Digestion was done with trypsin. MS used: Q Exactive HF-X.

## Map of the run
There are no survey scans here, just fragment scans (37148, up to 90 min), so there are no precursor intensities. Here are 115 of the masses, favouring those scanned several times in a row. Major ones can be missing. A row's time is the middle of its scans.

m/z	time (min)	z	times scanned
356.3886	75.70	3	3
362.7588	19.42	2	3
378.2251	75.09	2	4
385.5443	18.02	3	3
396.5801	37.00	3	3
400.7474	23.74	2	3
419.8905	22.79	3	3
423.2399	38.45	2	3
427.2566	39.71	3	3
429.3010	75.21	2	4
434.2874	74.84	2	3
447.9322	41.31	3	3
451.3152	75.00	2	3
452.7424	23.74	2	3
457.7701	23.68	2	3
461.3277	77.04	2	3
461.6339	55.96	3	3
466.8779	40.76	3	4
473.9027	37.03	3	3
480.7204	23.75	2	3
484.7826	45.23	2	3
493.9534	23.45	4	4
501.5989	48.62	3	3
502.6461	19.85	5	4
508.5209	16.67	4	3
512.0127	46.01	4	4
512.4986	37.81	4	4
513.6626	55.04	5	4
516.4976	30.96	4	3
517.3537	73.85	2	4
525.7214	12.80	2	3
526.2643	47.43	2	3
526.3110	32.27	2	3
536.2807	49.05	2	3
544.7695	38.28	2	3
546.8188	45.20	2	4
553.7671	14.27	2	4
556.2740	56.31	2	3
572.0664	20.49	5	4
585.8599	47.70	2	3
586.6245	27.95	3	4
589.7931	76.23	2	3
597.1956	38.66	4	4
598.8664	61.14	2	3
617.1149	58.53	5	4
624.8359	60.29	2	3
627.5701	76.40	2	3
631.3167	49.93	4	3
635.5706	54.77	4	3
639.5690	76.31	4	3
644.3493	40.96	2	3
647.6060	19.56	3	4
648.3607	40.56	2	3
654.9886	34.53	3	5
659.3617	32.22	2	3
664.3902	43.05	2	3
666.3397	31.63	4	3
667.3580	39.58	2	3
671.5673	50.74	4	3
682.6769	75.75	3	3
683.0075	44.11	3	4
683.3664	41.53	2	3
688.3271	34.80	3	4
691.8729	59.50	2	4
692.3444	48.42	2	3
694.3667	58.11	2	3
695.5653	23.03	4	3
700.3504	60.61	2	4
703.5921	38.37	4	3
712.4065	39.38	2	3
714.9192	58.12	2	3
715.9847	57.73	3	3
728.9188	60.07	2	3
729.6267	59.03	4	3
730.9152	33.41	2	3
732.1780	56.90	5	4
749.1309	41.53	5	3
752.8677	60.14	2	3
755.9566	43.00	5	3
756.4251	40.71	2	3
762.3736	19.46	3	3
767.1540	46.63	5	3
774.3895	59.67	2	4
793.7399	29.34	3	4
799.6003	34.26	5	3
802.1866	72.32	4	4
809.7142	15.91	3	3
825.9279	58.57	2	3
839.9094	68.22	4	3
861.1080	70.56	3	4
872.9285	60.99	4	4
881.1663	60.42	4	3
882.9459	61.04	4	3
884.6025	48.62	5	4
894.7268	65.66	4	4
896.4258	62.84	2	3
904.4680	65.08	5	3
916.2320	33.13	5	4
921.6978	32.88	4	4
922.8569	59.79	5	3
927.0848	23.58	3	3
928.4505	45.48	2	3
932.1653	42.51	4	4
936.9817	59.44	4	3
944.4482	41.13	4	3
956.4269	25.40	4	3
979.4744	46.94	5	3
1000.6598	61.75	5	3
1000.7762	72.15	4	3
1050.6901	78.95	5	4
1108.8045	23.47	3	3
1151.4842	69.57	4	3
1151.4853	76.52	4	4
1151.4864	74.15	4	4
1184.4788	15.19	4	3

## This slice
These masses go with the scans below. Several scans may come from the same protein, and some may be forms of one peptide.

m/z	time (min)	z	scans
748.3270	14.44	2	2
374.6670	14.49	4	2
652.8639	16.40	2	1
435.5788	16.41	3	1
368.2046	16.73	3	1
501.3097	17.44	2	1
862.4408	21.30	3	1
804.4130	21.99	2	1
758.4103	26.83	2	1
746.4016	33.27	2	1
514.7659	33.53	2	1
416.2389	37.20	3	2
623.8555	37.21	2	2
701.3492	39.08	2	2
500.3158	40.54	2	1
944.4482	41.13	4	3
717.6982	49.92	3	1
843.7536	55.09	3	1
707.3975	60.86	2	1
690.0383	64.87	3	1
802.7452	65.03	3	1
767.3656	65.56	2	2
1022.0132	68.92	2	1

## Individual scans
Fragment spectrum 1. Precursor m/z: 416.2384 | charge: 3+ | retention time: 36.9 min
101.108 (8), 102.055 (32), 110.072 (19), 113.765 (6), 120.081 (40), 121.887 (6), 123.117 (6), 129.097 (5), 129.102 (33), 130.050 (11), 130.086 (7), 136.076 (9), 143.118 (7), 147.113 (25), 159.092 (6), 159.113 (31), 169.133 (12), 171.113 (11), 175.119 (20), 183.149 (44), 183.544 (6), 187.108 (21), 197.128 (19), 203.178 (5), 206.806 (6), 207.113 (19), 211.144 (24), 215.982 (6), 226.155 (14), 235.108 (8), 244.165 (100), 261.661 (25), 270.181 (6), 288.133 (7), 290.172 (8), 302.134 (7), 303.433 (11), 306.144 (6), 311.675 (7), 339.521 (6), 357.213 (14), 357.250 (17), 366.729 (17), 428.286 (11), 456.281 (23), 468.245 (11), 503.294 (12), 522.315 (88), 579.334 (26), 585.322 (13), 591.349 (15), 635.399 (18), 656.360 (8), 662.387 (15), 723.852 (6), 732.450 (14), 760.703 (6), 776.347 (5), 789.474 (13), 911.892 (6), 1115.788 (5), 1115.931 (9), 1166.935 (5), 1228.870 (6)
Peptide call: KLDVEASFLPK
Reliability: 0.99
Ion assignments:
y2	244.165
imm(F)	120.081
y1-H2O	129.102
imm(E)	102.055
y1	147.113
b4	456.281
y3	357.250
y6	662.387
y5	591.349
y2-H2O	226.155
b3	357.213
b5	585.322
a4	428.286
a1	101.108
b6	656.360
ASF-H2O internal	288.133
y1-NH3	130.086
ASF internal	306.144

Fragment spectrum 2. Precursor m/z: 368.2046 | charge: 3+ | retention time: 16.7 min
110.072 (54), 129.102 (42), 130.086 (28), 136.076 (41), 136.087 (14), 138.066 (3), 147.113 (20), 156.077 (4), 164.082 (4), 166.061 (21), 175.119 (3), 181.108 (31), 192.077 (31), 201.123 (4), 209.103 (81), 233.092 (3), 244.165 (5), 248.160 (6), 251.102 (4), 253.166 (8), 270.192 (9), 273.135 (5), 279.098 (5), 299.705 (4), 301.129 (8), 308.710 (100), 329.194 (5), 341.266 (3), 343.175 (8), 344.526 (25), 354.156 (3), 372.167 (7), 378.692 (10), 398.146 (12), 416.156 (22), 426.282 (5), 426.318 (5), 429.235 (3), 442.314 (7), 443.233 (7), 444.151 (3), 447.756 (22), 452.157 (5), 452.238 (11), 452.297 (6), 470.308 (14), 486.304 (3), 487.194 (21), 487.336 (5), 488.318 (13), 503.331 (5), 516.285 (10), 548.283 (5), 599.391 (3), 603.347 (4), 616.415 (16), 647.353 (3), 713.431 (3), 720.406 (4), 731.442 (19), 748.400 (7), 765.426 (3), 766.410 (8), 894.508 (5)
Peptide call: EEIDIRLSK
Reliability: 0.85
Ion assignments:
y5^2	308.710
y1-H2O	129.102
y1-NH3	130.086
y1	147.113
y6	731.442
y5	616.415
IRLS internal	470.308
y4	503.331
y5-H2O^2	299.705
y6-H2O	713.431
y4-NH3	486.304
y5-NH3	599.391

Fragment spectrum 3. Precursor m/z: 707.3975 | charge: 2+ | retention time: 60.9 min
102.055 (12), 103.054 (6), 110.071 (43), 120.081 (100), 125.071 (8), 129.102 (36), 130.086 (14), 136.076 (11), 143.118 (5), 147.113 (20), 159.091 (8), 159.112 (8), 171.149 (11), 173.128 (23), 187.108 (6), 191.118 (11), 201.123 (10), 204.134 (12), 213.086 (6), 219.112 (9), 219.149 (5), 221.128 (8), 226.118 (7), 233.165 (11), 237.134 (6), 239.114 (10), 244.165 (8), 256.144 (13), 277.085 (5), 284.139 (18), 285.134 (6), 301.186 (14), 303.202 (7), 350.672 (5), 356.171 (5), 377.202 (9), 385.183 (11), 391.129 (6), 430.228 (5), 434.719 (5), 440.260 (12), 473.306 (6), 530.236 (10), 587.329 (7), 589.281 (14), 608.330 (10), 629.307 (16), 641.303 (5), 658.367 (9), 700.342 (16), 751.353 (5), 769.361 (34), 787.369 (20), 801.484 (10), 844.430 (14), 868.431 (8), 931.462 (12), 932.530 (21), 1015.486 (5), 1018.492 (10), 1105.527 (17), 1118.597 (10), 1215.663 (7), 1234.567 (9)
Peptide call: VVPWMNTINLVK
Reliability: 0.90
Ion assignments:
y1-H2O	129.102
y8	932.530
y1	147.113
y1-NH3	130.086
a2	171.149
y9	1118.597
y10^2	608.330
y7	801.484
imm(W)	159.091
y10	1215.663
y4	473.306

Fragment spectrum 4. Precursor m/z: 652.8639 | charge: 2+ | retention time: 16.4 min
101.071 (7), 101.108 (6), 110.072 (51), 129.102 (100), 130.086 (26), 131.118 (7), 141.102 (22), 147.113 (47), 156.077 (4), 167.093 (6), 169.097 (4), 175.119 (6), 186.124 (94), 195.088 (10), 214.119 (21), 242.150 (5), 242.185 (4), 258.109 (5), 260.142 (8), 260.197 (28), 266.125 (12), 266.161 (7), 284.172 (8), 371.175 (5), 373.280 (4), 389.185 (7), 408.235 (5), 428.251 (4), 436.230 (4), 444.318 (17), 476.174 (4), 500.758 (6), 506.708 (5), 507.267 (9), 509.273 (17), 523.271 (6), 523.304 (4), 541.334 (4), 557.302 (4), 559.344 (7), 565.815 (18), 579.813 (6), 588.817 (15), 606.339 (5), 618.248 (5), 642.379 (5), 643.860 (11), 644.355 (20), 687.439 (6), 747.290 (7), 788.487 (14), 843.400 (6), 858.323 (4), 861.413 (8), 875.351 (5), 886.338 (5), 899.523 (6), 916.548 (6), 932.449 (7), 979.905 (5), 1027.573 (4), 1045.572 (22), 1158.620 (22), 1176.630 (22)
Peptide call: KMEQTKDALLK
Reliability: 0.99
Ion assignments:
y1-H2O	129.102
y1	147.113
y2	260.197
y1-NH3	130.086
y10	1176.630
b10	1158.620
p-NH3^2	644.355
y4	444.318
y10^2	588.817
y7	788.487
p-H2O^2	643.860
b2	260.142
b7	861.413
b8	932.449
imm(Q)	101.071
b3	389.185
y5	559.344
y8	916.548
b7-H2O	843.400
a1	101.108
b10^2	579.813
b9^2	523.271
y6	687.439
y8-NH3	899.523
EQ internal	258.109
b3-H2O	371.175
y2-H2O	242.185
KDAL internal	428.251
y5-H2O	541.334
y3	373.280
y9-H2O	1027.573

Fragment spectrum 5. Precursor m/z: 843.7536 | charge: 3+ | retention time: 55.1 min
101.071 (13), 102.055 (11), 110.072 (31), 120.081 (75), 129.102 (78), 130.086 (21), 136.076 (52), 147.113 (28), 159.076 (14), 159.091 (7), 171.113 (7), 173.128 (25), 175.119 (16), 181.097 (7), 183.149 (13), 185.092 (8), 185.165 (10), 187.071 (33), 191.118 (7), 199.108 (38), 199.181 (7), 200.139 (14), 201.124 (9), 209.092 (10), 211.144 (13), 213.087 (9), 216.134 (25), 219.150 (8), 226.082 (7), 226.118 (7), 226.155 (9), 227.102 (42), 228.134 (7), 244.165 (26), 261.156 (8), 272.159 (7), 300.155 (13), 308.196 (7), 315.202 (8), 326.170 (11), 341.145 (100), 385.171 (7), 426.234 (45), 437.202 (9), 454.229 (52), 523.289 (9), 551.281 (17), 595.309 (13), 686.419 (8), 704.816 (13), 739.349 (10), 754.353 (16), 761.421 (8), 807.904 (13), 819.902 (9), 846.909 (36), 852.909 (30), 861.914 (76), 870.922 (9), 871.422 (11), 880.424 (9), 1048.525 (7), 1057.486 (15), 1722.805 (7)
Peptide call: unassigned

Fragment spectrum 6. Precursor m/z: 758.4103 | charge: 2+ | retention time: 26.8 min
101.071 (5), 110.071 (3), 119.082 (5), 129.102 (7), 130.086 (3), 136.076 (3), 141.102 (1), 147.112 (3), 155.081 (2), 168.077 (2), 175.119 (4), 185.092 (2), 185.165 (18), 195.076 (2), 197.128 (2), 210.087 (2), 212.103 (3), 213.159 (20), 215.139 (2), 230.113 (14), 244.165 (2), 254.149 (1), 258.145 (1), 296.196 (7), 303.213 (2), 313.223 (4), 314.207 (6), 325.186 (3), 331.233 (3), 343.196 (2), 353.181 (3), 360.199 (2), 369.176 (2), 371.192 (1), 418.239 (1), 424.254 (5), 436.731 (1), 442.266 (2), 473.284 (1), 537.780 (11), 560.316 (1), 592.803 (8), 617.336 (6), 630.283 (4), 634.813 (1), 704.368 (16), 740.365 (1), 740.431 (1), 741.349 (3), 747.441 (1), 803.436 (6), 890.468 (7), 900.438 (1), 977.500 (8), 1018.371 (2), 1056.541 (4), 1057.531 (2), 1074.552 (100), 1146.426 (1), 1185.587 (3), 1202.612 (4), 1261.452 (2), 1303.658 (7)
Peptide call: VLTQPSSVSGSLGQR
Reliability: 0.99
Ion assignments:
y11	1074.552
b2	213.159
a2	185.165
y7	704.368
TQ internal	230.113
y11^2	537.780
y10	977.500
y12-H2O^2	592.803
y13	1303.658
y9	890.468
b3-H2O	296.196
y8	803.436
b3	314.207
y6	617.336
imm(Q)	101.071
b4-H2O	424.254
y12	1202.612
y11-H2O	1056.541
y1	175.119
TQ-H2O internal	212.103
LTQ-H2O internal	325.186
y12-NH3	1185.587
LTQ internal	343.196
y3	360.199
y11-NH3	1057.531
LT internal	215.139
LT-H2O internal	197.128
PS internal	185.092
b4	442.266
PSSV internal	371.192
y4	473.284
y5	560.316
GSL internal	258.145
y9-H2O^2	436.731

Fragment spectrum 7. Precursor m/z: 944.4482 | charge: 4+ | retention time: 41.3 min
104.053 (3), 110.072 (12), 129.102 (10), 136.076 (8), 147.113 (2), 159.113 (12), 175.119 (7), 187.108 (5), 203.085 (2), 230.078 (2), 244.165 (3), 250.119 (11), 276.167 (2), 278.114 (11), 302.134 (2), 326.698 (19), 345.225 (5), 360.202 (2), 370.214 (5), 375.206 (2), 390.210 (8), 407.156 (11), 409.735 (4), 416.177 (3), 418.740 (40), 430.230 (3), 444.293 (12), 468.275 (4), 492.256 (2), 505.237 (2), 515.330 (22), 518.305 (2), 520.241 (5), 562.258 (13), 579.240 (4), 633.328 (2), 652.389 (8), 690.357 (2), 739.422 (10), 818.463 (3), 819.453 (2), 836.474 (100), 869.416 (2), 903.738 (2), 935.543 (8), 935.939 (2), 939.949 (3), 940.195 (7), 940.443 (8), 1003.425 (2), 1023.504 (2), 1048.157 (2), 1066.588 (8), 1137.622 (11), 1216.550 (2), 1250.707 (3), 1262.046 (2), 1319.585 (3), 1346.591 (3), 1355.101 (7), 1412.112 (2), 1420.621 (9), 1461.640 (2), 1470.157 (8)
Peptide call: NYELLCGDNTRKSVDNYQECYLAM(ox)VPSHAVVAR
Reliability: 0.90
Ion assignments:
y8	836.474
y8^2	418.740
y5	515.330
y6^2	326.698
imm(H)	110.072
SV-CO internal	159.113
y4	444.293
a2	250.119
b2	278.114
b3	407.156
y7	739.422
b24^2	1420.621
y6	652.389
y9	935.543
b25^2	1470.157
p-NH3^4 iso1	940.443
imm(Y)	136.076
y1	175.119
p-NH3^4	940.195
SV internal	187.108
b4	520.241
y7^2	370.214
y3	345.225
y8-H2O^2	409.735
y9^2	468.275
y8-H2O	818.463
imm(M)	104.053
KSVD internal	430.230
SVDN internal	416.177
p-H2O^4	939.949
b24-NH3^2	1412.112
b25-NH3^2	1461.640
y8-NH3	819.453
y28^3	1048.157
PSHAV internal	492.256
b5	633.328
DN internal	230.078
SVD internal	302.134

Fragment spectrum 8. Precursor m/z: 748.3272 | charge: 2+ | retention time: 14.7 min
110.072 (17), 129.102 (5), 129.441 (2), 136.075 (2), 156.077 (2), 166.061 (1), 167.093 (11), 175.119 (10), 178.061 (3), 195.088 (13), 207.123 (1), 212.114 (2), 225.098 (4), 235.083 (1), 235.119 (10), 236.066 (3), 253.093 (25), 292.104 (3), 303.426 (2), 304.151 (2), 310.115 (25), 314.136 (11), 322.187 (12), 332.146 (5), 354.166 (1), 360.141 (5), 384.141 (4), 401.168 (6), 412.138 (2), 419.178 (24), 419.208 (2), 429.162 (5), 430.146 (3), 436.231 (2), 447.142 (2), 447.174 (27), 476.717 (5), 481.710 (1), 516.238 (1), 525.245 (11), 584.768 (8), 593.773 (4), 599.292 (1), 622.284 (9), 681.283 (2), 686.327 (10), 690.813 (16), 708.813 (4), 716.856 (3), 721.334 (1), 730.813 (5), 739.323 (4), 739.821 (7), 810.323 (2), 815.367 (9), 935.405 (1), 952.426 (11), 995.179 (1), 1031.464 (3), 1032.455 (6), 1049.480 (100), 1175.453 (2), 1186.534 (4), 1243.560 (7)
Peptide call: DHGHPHESYNFR
Reliability: 0.99
Ion assignments:
y8	1049.480
b4	447.174
b3	310.115
b2	253.093
a4	419.178
imm(H)	110.072
y11^2	690.813
HG internal	195.088
y2	322.187
HG-CO internal	167.093
y7	952.426
y8^2	525.245
y5	686.327
y1	175.119
HP internal	235.119
y10^2	622.284
y6	815.367
y9-H2O^2	584.768
y10	1243.560
p-H2O^2 iso1	739.821
y8-NH3	1032.455
y7^2	476.717
HGH internal	332.146
b4-H2O	429.162
y9	1186.534
y9^2	593.773
p-H2O^2	739.323
a2	225.098
b3-H2O	292.104
y8-H2O	1031.464
imm(Y)	136.075
b6	681.283
b7	810.323
y3-NH3	419.208
y3	436.231
b2-H2O	235.083
y4	599.292
y8-H2O^2	516.238
y7-NH3	935.405
HP-CO internal	207.123

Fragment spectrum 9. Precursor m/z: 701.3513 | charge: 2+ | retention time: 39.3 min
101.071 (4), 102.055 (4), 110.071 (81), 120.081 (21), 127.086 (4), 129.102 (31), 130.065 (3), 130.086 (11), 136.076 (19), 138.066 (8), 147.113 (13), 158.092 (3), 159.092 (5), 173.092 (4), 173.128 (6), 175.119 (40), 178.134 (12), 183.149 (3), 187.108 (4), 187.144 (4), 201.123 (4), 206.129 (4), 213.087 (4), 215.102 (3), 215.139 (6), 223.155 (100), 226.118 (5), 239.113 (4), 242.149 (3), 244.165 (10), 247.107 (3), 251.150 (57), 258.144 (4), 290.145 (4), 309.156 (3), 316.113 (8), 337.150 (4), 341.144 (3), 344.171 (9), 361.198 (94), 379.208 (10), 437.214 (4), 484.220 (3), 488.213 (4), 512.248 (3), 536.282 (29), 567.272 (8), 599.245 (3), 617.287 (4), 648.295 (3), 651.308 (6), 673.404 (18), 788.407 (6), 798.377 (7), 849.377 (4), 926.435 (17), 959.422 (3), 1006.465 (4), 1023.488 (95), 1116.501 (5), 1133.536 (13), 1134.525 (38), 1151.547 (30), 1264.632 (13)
Peptide call: HIQPGAFDVFDR
Reliability: 0.99
Ion assignments:
a2	223.155
y9	1023.488
b3-H2O	361.198
imm(H)	110.071
b2	251.150
y1	175.119
y10-NH3	1134.525
y10	1151.547
y4	536.282
imm(F)	120.081
y8	926.435
y11	1264.632
y10-H2O	1133.536
b3	379.208
y10-H2O^2	567.272
y6	798.377
y5	651.308
QP internal	226.118
PGAFD internal	488.213
imm(Q)	101.071
y3	437.214
y9-NH3	1006.465
y2	290.145
DV-CO internal	187.108
DV internal	215.102
y9^2	512.248
IQ internal	242.149
y1-NH3	158.092

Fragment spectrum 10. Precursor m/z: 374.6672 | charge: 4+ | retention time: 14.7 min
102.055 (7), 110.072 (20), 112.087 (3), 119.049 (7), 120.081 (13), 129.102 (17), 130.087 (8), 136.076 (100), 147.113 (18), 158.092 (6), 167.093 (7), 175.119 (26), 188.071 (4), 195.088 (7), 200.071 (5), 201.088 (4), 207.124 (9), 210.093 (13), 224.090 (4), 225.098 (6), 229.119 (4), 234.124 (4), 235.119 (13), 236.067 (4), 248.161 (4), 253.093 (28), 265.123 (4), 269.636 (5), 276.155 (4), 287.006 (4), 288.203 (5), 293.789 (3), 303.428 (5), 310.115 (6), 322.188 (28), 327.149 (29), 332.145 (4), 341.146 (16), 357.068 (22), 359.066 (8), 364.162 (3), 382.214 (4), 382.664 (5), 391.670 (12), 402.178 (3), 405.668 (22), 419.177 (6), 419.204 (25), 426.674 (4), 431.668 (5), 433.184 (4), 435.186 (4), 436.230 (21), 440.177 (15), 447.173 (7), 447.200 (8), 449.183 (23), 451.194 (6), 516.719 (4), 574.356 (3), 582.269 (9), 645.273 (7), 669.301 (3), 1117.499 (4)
Same neutral mass as scan 8, in a different charge state and at about the same time. The peaks in common include that scan's b2, b3, b4, y1, y2 and y3.
Peptide call: DHGHPHESYNFR
Reliability: 0.99
Ion assignments:
imm(Y)	136.076
b2	253.093
y2	322.188
y1	175.119
y3-NH3	419.204
b8^2	449.183
b7^2	405.668
y3	436.230
imm(H)	110.072
b6^2	341.146
b8-H2O^2	440.177
imm(F)	120.081
HP internal	235.119
HP-CO internal	207.124
y4-NH3	582.269
b4	447.173
HG internal	195.088
imm(E)	102.055
HG-CO internal	167.093
a4	419.177
a2	225.098
y1-NH3	158.092
b3	310.115
PHES internal	451.194
HGH internal	332.145
b4^2	224.090
y5-NH3	669.301
PHE internal	364.162
imm(R-NH3)	112.087

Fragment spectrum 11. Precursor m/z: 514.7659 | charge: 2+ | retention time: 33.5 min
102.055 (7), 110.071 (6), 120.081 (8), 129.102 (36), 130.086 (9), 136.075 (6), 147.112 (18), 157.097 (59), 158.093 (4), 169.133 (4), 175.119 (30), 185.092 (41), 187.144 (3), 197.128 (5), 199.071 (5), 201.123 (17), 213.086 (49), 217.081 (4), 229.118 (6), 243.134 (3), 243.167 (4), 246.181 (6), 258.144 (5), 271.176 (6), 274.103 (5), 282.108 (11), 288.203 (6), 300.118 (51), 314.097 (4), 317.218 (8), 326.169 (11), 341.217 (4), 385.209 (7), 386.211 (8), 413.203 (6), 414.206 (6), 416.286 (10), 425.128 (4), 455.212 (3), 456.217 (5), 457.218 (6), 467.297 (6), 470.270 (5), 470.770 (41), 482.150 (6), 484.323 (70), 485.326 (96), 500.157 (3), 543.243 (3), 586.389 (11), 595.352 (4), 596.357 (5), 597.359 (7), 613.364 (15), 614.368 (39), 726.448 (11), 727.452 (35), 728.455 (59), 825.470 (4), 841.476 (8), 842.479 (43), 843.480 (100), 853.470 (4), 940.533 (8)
Peptide call: (pyro)-QDSEGIVAVK
Reliability: 0.90
Ion assignments:
y1-H2O	129.102
y1	147.112
y6	586.389
y4	416.286
y1-NH3	130.086
y3	317.218
imm(E)	102.055
y2	246.181
b5-H2O	482.150
a2	199.071
b4-H2O	425.128
b3	314.097
b5	500.157
Likely co-fragmented peptide: SPDLEPVLR/2 at m/z 513.29, with y1 175.119, b2 185.092, y2 288.203, b3 300.118, b4 413.203, y4 484.323, y5 613.364, y6 726.448, y7 841.476

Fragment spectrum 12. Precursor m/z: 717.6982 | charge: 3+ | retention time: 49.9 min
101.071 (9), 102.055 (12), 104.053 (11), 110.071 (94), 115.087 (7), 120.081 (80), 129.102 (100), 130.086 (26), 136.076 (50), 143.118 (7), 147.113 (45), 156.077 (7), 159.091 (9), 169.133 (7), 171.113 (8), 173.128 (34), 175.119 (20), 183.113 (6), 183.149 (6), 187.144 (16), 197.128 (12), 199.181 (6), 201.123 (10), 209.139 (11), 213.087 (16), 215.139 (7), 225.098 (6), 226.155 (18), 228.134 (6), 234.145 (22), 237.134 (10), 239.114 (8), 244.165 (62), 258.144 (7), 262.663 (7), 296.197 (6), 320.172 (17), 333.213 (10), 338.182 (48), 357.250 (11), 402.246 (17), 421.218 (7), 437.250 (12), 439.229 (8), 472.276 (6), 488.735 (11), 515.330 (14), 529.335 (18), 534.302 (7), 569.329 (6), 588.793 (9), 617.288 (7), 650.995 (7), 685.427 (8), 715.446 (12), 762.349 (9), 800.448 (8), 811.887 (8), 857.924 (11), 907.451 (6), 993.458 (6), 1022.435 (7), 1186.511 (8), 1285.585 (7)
Peptide call: SLHVLDTFD(-h2o)GHFDGVPVVSK
Reliability: 0.30
Other possibilities: SLHVLD(-h2o)TFDGHFDGVPVVSK, 0.30; SLHVLDT(-h2o)FDGHFDGVPVVSK, 0.25
Ion assignments under the best match:
y1-H2O	129.102
imm(H)	110.071
imm(F)	120.081
b3	338.182
y1	147.113
a2	173.128
y1-NH3	130.086
y2	234.145
y5	529.335
b3-H2O	320.172
VP internal	197.128
b4	437.250
y16^2	857.924
HV-CO internal	209.139
HV internal	237.134
y3	333.213
b2	201.123
b14^2	762.349
b15^2	811.887
y8	800.448
y7	685.427
VP-CO internal	169.133
y18^3	650.995
y17^2	907.451
b2-H2O	183.113
VPV internal	296.197

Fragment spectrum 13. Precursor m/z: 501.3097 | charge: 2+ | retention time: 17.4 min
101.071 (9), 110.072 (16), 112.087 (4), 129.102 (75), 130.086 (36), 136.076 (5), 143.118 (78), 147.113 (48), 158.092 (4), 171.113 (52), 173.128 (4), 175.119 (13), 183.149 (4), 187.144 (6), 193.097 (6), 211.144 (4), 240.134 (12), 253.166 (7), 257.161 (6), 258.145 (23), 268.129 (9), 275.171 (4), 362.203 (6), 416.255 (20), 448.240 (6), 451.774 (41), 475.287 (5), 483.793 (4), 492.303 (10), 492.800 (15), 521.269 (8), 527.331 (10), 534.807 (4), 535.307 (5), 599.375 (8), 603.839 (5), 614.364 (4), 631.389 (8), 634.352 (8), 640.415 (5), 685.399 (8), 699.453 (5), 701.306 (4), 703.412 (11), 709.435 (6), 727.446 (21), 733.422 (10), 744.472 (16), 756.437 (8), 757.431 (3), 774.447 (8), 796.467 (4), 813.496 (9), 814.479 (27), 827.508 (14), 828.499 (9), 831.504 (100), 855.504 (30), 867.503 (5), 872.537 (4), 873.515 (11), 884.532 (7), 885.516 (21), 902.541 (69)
Peptide call: AVSLRLSQK
Reliability: 0.75
Ion assignments:
y7	831.504
a2	143.118
y1-H2O	129.102
b2	171.113
y1	147.113
y1-NH3	130.086
b8	855.504
y7-NH3	814.479
b3	258.145
b7	727.446
y7^2	416.255
y6	744.472
p-NH3^2	492.800
a8	827.508
b3-H2O	240.134
p-H2O^2	492.303
b5	527.331
y7-H2O	813.496
imm(Q)	101.071
y5	631.389
y2-H2O	257.161
b7-H2O	709.435
y3	362.203
y4	475.287
a7	699.453
b6	640.415
y2	275.171
imm(R-NH3)	112.087
y5-NH3	614.364

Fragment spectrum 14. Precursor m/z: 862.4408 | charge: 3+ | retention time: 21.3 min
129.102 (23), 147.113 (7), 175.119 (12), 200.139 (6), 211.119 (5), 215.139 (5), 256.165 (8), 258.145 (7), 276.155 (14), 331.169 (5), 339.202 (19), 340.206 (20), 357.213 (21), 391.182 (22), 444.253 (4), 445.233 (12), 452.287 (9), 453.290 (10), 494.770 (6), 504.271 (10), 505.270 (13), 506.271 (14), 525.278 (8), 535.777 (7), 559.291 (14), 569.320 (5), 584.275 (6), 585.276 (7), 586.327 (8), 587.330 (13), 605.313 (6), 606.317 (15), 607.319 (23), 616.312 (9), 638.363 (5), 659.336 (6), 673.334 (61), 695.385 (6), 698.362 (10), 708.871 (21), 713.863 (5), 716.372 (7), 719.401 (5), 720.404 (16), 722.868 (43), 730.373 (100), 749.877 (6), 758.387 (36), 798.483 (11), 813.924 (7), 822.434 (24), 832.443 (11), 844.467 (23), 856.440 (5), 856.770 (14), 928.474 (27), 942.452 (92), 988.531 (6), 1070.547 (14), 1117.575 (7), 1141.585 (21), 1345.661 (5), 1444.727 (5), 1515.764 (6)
Peptide call: ARAPELGHGVEGGNVAKPDPEVTER
Reliability: 0.99
Ion assignments:
y6	730.373
y8	942.452
b14^2	673.334
b15^2	722.868
b16^2	758.387
b19^2	928.474
b17^2	822.434
y10	1141.585
y9	1070.547
b11^2	559.291
p-NH3^3	856.770
b9^2	445.233
y1	175.119
b8	832.443
b13^2	616.312
b5	525.278
b17-NH3^2	813.924
y9^2	535.777
b11	1117.575
b10	988.531
b16	1515.764
AK internal	200.139
b16-NH3^2	749.877
b7	695.385
b10^2	494.770
p-H2O^3	856.440
b14	1345.661
b15-H2O^2	713.863
b6	638.363
b15	1444.727
b2-NH3	211.119

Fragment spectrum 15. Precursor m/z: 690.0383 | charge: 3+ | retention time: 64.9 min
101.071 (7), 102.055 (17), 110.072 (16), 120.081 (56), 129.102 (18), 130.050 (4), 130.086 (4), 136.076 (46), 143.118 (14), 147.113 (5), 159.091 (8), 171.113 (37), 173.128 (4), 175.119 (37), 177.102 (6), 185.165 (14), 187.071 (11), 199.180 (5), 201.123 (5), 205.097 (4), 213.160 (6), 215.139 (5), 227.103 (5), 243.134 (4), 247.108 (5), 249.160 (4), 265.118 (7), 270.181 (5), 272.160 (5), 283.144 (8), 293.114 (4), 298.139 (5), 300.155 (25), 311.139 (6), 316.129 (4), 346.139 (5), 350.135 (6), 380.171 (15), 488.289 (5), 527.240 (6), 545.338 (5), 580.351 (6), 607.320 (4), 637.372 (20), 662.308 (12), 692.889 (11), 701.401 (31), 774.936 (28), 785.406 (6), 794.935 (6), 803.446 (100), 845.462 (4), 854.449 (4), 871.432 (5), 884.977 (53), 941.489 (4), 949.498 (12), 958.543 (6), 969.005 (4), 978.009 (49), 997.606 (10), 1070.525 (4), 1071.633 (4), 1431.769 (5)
Peptide call: LGEYGFQNELIVRYT(-h2o)RK
Reliability: 0.50
Other possibilities: LGEYGFQNE(-h2o)LIVRYTRK, 0.35
Ion assignments under the best match:
y13^2	803.446
imm(F)	120.081
y14^2	884.977
y16^2	978.009
imm(Y)	136.076
b2	171.113
y11^2	701.401
y12^2	774.936
b3	300.155
y10^2	637.372
y1-H2O	129.102
imm(E)	102.055
IV-CO internal	185.165
a2	143.118
y15^2	949.498
y11-NH3^2	692.889
GE internal	187.071
imm(Q)	101.071
EY-CO internal	265.118
GF-CO internal	177.102
GEY internal	350.135
y13-NH3^2	794.935
y9^2	580.351
IV internal	213.160
YT(-h2o) internal	247.108
y1	147.113
a3	272.160
EL-CO internal	215.139
EL internal	243.134
y1-NH3	130.086
EY internal	293.114
y16-H2O^2	969.005
GF internal	205.097

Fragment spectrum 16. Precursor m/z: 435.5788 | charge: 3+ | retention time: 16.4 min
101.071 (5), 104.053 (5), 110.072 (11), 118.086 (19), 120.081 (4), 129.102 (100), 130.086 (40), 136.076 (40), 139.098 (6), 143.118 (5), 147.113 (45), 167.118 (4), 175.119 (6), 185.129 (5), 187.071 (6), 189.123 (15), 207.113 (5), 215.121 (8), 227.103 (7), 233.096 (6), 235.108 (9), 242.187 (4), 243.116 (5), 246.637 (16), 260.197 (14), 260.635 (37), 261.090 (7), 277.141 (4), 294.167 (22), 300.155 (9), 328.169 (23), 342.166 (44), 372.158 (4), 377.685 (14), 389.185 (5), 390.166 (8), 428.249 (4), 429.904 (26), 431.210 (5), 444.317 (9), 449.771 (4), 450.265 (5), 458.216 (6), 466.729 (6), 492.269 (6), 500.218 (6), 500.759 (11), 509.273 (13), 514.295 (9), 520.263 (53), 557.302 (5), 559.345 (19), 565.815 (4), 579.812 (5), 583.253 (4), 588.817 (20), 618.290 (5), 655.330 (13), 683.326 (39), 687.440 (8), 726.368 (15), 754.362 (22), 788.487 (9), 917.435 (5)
The same neutral mass as scan 4, in a different charge state and at about the same time. Recurring here: scan 4's b10^2, y1, y2, y4, y5, y6, y7 and y10^2.
Peptide call: KMEQTKDALLK
Reliability: 0.99
Ion assignments:
y1-H2O	129.102
y1	147.113
y1-NH3	130.086
p-NH3^3	429.904
y10^2	588.817
y5	559.345
y2	260.197
y4	444.317
y9-H2O^2	514.295
y7	788.487
DAL internal	300.155
y6	687.440
b8^2	466.729
b8-NH3^2	458.216
b4-NH3	500.218
b7^2	431.210
b5	618.290
imm(M)	104.053
b3	389.185
imm(Q)	101.071
b2-NH3	243.116
y8-NH3^2	450.265
b10^2	579.812
y8-H2O^2	449.771
b3-NH3	372.158
KDAL internal	428.249
y2-H2O	242.187

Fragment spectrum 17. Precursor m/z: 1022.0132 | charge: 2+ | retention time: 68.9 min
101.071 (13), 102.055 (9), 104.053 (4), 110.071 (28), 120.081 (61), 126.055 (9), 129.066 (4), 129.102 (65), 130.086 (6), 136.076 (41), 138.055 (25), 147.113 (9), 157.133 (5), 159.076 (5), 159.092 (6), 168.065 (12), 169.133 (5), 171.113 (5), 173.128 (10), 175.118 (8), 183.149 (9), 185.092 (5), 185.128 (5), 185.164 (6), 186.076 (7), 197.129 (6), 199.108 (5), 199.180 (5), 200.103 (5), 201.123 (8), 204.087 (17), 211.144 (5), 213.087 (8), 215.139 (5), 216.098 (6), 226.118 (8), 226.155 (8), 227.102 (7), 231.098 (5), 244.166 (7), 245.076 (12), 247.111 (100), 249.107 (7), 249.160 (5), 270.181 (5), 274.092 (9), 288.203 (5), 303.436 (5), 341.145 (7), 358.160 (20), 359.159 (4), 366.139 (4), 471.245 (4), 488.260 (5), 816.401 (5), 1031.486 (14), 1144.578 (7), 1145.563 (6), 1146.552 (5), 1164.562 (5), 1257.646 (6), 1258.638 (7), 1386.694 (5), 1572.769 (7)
Peptide call: EDLIWELLSQAQEHFGK
Reliability: 0.99
Ion assignments:
y1-H2O	129.102
imm(F)	120.081
imm(H)	110.071
b3	358.160
y9	1031.486
imm(Q)	101.071
b2	245.076
a1	102.055
y1	147.113
y10	1144.578
y13	1572.769
imm(W)	159.092
y11	1257.646
y1-NH3	130.086
y4	488.260
y12	1386.694
y7	816.401
b4	471.245

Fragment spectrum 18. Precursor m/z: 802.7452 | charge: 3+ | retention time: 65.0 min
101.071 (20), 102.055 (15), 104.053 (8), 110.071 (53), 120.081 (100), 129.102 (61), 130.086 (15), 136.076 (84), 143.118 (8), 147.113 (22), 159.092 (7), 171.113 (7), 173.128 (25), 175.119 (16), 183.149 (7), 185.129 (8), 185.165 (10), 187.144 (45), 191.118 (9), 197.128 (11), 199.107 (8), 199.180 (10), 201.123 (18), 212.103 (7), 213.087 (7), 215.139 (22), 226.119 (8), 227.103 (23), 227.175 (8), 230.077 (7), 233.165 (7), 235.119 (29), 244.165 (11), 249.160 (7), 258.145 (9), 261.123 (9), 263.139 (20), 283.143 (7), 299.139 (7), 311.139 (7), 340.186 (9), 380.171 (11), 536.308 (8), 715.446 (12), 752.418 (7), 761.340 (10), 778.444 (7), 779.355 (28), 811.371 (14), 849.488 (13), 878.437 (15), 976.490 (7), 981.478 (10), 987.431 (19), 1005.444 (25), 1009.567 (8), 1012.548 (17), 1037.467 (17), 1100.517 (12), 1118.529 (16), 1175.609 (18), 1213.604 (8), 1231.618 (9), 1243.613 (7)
Peptide call: TLDDLTIVTTDLEQEVEGMRK
Reliability: 0.60
Ion assignments:
y1-H2O	129.102
a2	187.144
y1	147.113
b2	215.139
imm(Q)	101.071
y1-NH3	130.086
imm(E)	102.055
b2-H2O	197.128
imm(M)	104.053
y8	976.490

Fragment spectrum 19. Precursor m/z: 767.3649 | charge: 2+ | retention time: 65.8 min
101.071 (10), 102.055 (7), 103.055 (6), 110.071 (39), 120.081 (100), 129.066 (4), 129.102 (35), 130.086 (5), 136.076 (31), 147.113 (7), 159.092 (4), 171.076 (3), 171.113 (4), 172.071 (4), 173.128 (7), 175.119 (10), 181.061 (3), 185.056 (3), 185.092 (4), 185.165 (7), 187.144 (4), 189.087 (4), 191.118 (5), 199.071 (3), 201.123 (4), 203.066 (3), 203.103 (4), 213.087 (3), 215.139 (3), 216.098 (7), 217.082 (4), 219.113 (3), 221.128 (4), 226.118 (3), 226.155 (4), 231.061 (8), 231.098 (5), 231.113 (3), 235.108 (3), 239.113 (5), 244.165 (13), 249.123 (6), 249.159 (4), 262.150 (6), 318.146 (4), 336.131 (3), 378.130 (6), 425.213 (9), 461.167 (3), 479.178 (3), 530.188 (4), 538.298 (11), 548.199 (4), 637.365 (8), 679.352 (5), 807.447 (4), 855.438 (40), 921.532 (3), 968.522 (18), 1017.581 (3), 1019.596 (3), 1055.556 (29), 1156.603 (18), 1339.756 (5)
Peptide call: DDFTSLSMVLYSR
Reliability: 0.99
Ion assignments:
imm(F)	120.081
y7	855.438
imm(Y)	136.076
y9	1055.556
y10	1156.603
y8	968.522
y4	538.298
y1	175.119
y3	425.213
y5	637.365
b2	231.061
SL-CO internal	173.128
FT internal	249.123
y2	262.150
b3	378.130
SL internal	201.123
FT-CO internal	221.128
SMV internal	318.146
TS internal	189.087
b5-H2O	548.199
a2	203.066
FT-H2O internal	231.113
TS-H2O internal	171.076
b4-H2O	461.167
b4	479.178

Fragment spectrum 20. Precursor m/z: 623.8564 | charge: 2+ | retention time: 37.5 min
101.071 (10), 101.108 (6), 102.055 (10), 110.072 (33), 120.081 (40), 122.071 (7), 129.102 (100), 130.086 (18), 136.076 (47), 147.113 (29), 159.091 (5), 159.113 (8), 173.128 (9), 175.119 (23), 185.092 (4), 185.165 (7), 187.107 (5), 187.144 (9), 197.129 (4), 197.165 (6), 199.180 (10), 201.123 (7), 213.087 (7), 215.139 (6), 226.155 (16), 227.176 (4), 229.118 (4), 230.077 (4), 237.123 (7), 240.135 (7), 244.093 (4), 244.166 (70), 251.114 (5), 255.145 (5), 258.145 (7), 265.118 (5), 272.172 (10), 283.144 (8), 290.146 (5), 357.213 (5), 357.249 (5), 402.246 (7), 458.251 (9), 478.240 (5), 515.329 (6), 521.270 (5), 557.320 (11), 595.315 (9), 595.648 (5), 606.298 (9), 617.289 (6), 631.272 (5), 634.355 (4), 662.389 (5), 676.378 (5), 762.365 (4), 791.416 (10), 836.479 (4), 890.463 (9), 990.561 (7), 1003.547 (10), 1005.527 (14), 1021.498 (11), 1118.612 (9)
The same neutral mass as scan 1, in a different charge state. Shared peaks include that scan's b3, y1, y2, y3 and y6.
Peptide call: KLDVEASFLPK
Reliability: 0.99
Ion assignments:
y1-H2O	129.102
y2	244.166
imm(F)	120.081
y1	147.113
y1-NH3	130.086
y2-H2O	226.155
y9	1005.527
imm(E)	102.055
b9	1003.547
y10	1118.612
b8	890.463
a1	101.108
y6	662.389
b3	357.213
y3	357.249

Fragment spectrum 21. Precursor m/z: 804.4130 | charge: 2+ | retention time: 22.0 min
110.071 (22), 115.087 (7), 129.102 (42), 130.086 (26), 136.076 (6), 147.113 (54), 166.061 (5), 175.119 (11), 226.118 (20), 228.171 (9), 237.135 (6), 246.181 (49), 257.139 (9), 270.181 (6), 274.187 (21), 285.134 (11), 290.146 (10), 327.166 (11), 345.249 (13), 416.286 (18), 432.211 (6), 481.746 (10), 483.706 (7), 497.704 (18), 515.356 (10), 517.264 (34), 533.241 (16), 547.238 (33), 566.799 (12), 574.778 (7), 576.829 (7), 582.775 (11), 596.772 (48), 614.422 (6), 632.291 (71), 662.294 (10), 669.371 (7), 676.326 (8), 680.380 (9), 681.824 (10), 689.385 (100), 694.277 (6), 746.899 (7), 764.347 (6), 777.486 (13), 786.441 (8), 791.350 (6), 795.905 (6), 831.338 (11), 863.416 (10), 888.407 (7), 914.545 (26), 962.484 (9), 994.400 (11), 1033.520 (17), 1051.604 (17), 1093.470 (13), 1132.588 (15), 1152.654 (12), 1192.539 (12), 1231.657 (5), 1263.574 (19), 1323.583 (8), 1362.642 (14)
Peptide call: DDPQTHHYVVAVVK
Reliability: 0.99
Ion assignments:
y12^2	689.385
b11^2	632.291
y1	147.113
y2	246.181
b10^2	596.772
y1-H2O	129.102
b9^2	547.238
y1-NH3	130.086
y8	914.545
imm(H)	110.071
PQ internal	226.118
b11	1263.574
b8^2	497.704
y4	416.286
y9	1051.604
b12	1362.642
b9	1093.470
y7	777.486
y3	345.249
b10	1192.539
y10	1152.654
b7	831.338
b8	994.400
PQT internal	327.166
y5	515.356
b12^2	681.824
y12-H2O^2	680.380
y2-H2O	228.171
y10^2	576.829
y13^2	746.899
PQTHHY internal	764.347
VVA internal	270.181
imm(Y)	136.076
y6	614.422
b6	694.277
p-NH3^2	795.905

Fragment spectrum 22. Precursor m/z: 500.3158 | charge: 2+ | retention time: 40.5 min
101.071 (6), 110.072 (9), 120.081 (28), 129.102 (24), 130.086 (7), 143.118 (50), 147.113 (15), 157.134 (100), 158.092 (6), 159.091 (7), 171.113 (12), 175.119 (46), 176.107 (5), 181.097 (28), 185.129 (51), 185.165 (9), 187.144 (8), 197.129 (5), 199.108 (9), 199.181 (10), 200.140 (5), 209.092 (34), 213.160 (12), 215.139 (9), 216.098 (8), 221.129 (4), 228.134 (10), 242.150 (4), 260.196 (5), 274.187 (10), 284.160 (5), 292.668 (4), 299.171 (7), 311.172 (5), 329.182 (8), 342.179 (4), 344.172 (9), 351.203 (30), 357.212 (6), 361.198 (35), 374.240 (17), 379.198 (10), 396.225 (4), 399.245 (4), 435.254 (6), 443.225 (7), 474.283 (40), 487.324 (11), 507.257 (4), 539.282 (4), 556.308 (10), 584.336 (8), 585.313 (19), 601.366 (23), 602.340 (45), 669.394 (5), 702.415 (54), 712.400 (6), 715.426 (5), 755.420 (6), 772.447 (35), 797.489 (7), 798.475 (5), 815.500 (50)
Peptide call: ALLTNLNLK
Reliability: 0.99
Ion assignments:
a2	157.134
y6	702.415
b2	185.129
y7	815.500
y1-H2O	129.102
y5	601.366
y3	374.240
y1	147.113
y4	487.324
LTN internal	329.182
y5-NH3	584.336
TNLN internal	443.225
y7-H2O	797.489
y1-NH3	130.086
y3-NH3	357.212
LTN-H2O internal	311.172
y7-NH3	798.475
y2	260.196
NLN internal	342.179
y7-H2O^2	399.245

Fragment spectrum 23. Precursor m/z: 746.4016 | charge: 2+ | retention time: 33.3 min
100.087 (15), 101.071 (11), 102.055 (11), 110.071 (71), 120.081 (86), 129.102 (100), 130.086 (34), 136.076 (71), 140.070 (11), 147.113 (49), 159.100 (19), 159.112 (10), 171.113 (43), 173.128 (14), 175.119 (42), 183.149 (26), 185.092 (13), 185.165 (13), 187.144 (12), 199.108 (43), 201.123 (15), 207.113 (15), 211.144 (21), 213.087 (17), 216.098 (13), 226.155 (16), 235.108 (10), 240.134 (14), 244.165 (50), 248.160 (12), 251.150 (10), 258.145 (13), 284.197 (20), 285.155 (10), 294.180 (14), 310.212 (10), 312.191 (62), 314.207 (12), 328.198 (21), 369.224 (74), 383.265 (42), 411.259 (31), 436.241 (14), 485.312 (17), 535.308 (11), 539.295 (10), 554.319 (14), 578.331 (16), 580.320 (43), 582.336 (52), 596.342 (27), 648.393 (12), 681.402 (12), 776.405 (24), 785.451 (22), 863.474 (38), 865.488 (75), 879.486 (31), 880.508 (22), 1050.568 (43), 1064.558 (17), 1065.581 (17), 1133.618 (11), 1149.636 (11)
Peptide call: FSGSNTLHLVSTTK
Reliability: 0.85
Ion assignments:
y1-H2O	129.102
imm(F)	120.081
imm(H)	110.071
y1	147.113
y1-NH3	130.086
y7	785.451
a2	207.113
y4	436.241
y6	648.393
y2	248.160
y5	535.308
b2	235.108

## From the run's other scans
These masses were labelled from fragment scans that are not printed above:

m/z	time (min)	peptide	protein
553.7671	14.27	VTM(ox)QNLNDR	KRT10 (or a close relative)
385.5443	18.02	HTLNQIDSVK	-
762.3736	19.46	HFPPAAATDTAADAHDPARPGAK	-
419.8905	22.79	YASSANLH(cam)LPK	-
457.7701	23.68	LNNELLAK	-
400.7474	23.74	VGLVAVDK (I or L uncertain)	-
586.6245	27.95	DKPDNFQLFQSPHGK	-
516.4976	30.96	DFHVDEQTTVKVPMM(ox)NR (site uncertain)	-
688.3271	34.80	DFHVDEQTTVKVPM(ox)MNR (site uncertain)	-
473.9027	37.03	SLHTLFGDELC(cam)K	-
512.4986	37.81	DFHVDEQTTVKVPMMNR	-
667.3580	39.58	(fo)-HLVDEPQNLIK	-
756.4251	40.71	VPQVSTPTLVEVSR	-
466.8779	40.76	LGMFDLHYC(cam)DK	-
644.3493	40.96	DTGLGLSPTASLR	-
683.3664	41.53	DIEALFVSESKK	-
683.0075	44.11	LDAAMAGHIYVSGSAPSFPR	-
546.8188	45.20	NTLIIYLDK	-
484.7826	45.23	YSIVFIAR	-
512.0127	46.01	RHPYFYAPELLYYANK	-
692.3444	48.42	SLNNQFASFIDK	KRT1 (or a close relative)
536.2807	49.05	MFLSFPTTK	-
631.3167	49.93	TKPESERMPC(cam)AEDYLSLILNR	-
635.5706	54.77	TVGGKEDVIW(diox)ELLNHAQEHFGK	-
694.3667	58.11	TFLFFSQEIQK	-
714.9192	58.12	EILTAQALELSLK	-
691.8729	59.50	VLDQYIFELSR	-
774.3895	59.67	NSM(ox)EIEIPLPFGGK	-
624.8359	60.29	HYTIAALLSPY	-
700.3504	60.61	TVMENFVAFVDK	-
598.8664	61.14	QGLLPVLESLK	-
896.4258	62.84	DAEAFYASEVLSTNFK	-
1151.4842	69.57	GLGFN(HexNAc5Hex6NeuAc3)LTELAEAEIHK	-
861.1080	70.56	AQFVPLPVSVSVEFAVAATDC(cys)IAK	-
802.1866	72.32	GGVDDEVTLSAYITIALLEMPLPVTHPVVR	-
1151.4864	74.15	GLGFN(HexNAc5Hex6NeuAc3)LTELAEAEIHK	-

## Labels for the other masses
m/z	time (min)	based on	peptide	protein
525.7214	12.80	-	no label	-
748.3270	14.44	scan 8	DHGHPHESYNFR	-
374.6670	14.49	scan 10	DHGHPHESYNFR	-
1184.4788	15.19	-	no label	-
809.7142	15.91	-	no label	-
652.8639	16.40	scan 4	KMEQTKDALLK	-
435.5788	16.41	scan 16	KMEQTKDALLK	-
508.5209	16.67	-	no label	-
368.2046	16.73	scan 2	EEIDIRLSK	-
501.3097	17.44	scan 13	AVSLRLSQK (uncertain)	-
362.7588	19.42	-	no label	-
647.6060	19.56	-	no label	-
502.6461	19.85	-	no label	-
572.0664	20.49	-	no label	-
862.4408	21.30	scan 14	ARAPELGHGVEGGNVAKPDPEVTER	-
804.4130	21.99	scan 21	DDPQTHHYVVAVVK	-
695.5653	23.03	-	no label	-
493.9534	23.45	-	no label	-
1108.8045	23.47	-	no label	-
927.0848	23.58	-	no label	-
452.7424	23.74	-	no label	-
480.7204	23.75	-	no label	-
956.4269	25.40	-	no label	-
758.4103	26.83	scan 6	VLTQPSSVSGSLGQR	-
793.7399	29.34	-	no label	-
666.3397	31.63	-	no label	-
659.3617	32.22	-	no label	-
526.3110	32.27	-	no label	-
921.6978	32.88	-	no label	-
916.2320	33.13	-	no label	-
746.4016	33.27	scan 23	FSGSNTLHLVSTTK	-
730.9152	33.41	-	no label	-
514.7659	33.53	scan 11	(pyro)-QDSEGIVAVK	-
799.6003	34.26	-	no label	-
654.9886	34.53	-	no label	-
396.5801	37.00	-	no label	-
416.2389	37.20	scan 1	KLDVEASFLPK	-
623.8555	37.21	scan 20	KLDVEASFLPK	-
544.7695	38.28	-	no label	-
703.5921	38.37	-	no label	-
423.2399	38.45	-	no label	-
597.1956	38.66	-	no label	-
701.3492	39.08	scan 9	HIQPGAFDVFDR	-
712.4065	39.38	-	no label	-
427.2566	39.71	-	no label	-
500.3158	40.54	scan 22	ALLTNLNLK	-
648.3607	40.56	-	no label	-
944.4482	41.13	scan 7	NYELLCGDNTRKSVDNYQECYLAM(ox)VPSHAVVAR	-
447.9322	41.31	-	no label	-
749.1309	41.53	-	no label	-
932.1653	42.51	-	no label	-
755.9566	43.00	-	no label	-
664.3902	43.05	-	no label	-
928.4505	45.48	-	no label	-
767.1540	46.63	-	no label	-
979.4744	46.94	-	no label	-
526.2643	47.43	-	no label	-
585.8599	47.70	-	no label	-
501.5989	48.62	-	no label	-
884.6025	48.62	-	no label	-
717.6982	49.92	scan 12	SLHVLDTFD(-h2o)GHFDGVPVVSK (site uncertain)	-
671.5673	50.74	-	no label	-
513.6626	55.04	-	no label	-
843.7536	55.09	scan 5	no label	-
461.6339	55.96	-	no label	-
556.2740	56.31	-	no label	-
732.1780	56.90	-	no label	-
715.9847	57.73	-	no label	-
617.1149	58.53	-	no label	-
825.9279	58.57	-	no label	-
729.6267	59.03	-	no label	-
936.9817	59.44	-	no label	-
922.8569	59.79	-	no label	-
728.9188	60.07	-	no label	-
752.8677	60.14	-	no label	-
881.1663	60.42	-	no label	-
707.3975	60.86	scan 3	VVPWMNTINLVK	-
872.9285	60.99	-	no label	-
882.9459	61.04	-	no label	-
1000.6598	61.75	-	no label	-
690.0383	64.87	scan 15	LGEYGFQNELIVRYT(-h2o)RK (site uncertain)	-
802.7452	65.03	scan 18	TLDDLTIVTTDLEQEVEGMRK (uncertain)	-
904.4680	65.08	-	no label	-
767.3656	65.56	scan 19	DDFTSLSMVLYSR	-
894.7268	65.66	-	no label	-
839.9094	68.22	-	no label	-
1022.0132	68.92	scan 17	EDLIWELLSQAQEHFGK	-
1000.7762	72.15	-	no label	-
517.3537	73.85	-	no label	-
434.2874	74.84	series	probably an ethoxylated polymer, in a series with steps of C2H4O	-
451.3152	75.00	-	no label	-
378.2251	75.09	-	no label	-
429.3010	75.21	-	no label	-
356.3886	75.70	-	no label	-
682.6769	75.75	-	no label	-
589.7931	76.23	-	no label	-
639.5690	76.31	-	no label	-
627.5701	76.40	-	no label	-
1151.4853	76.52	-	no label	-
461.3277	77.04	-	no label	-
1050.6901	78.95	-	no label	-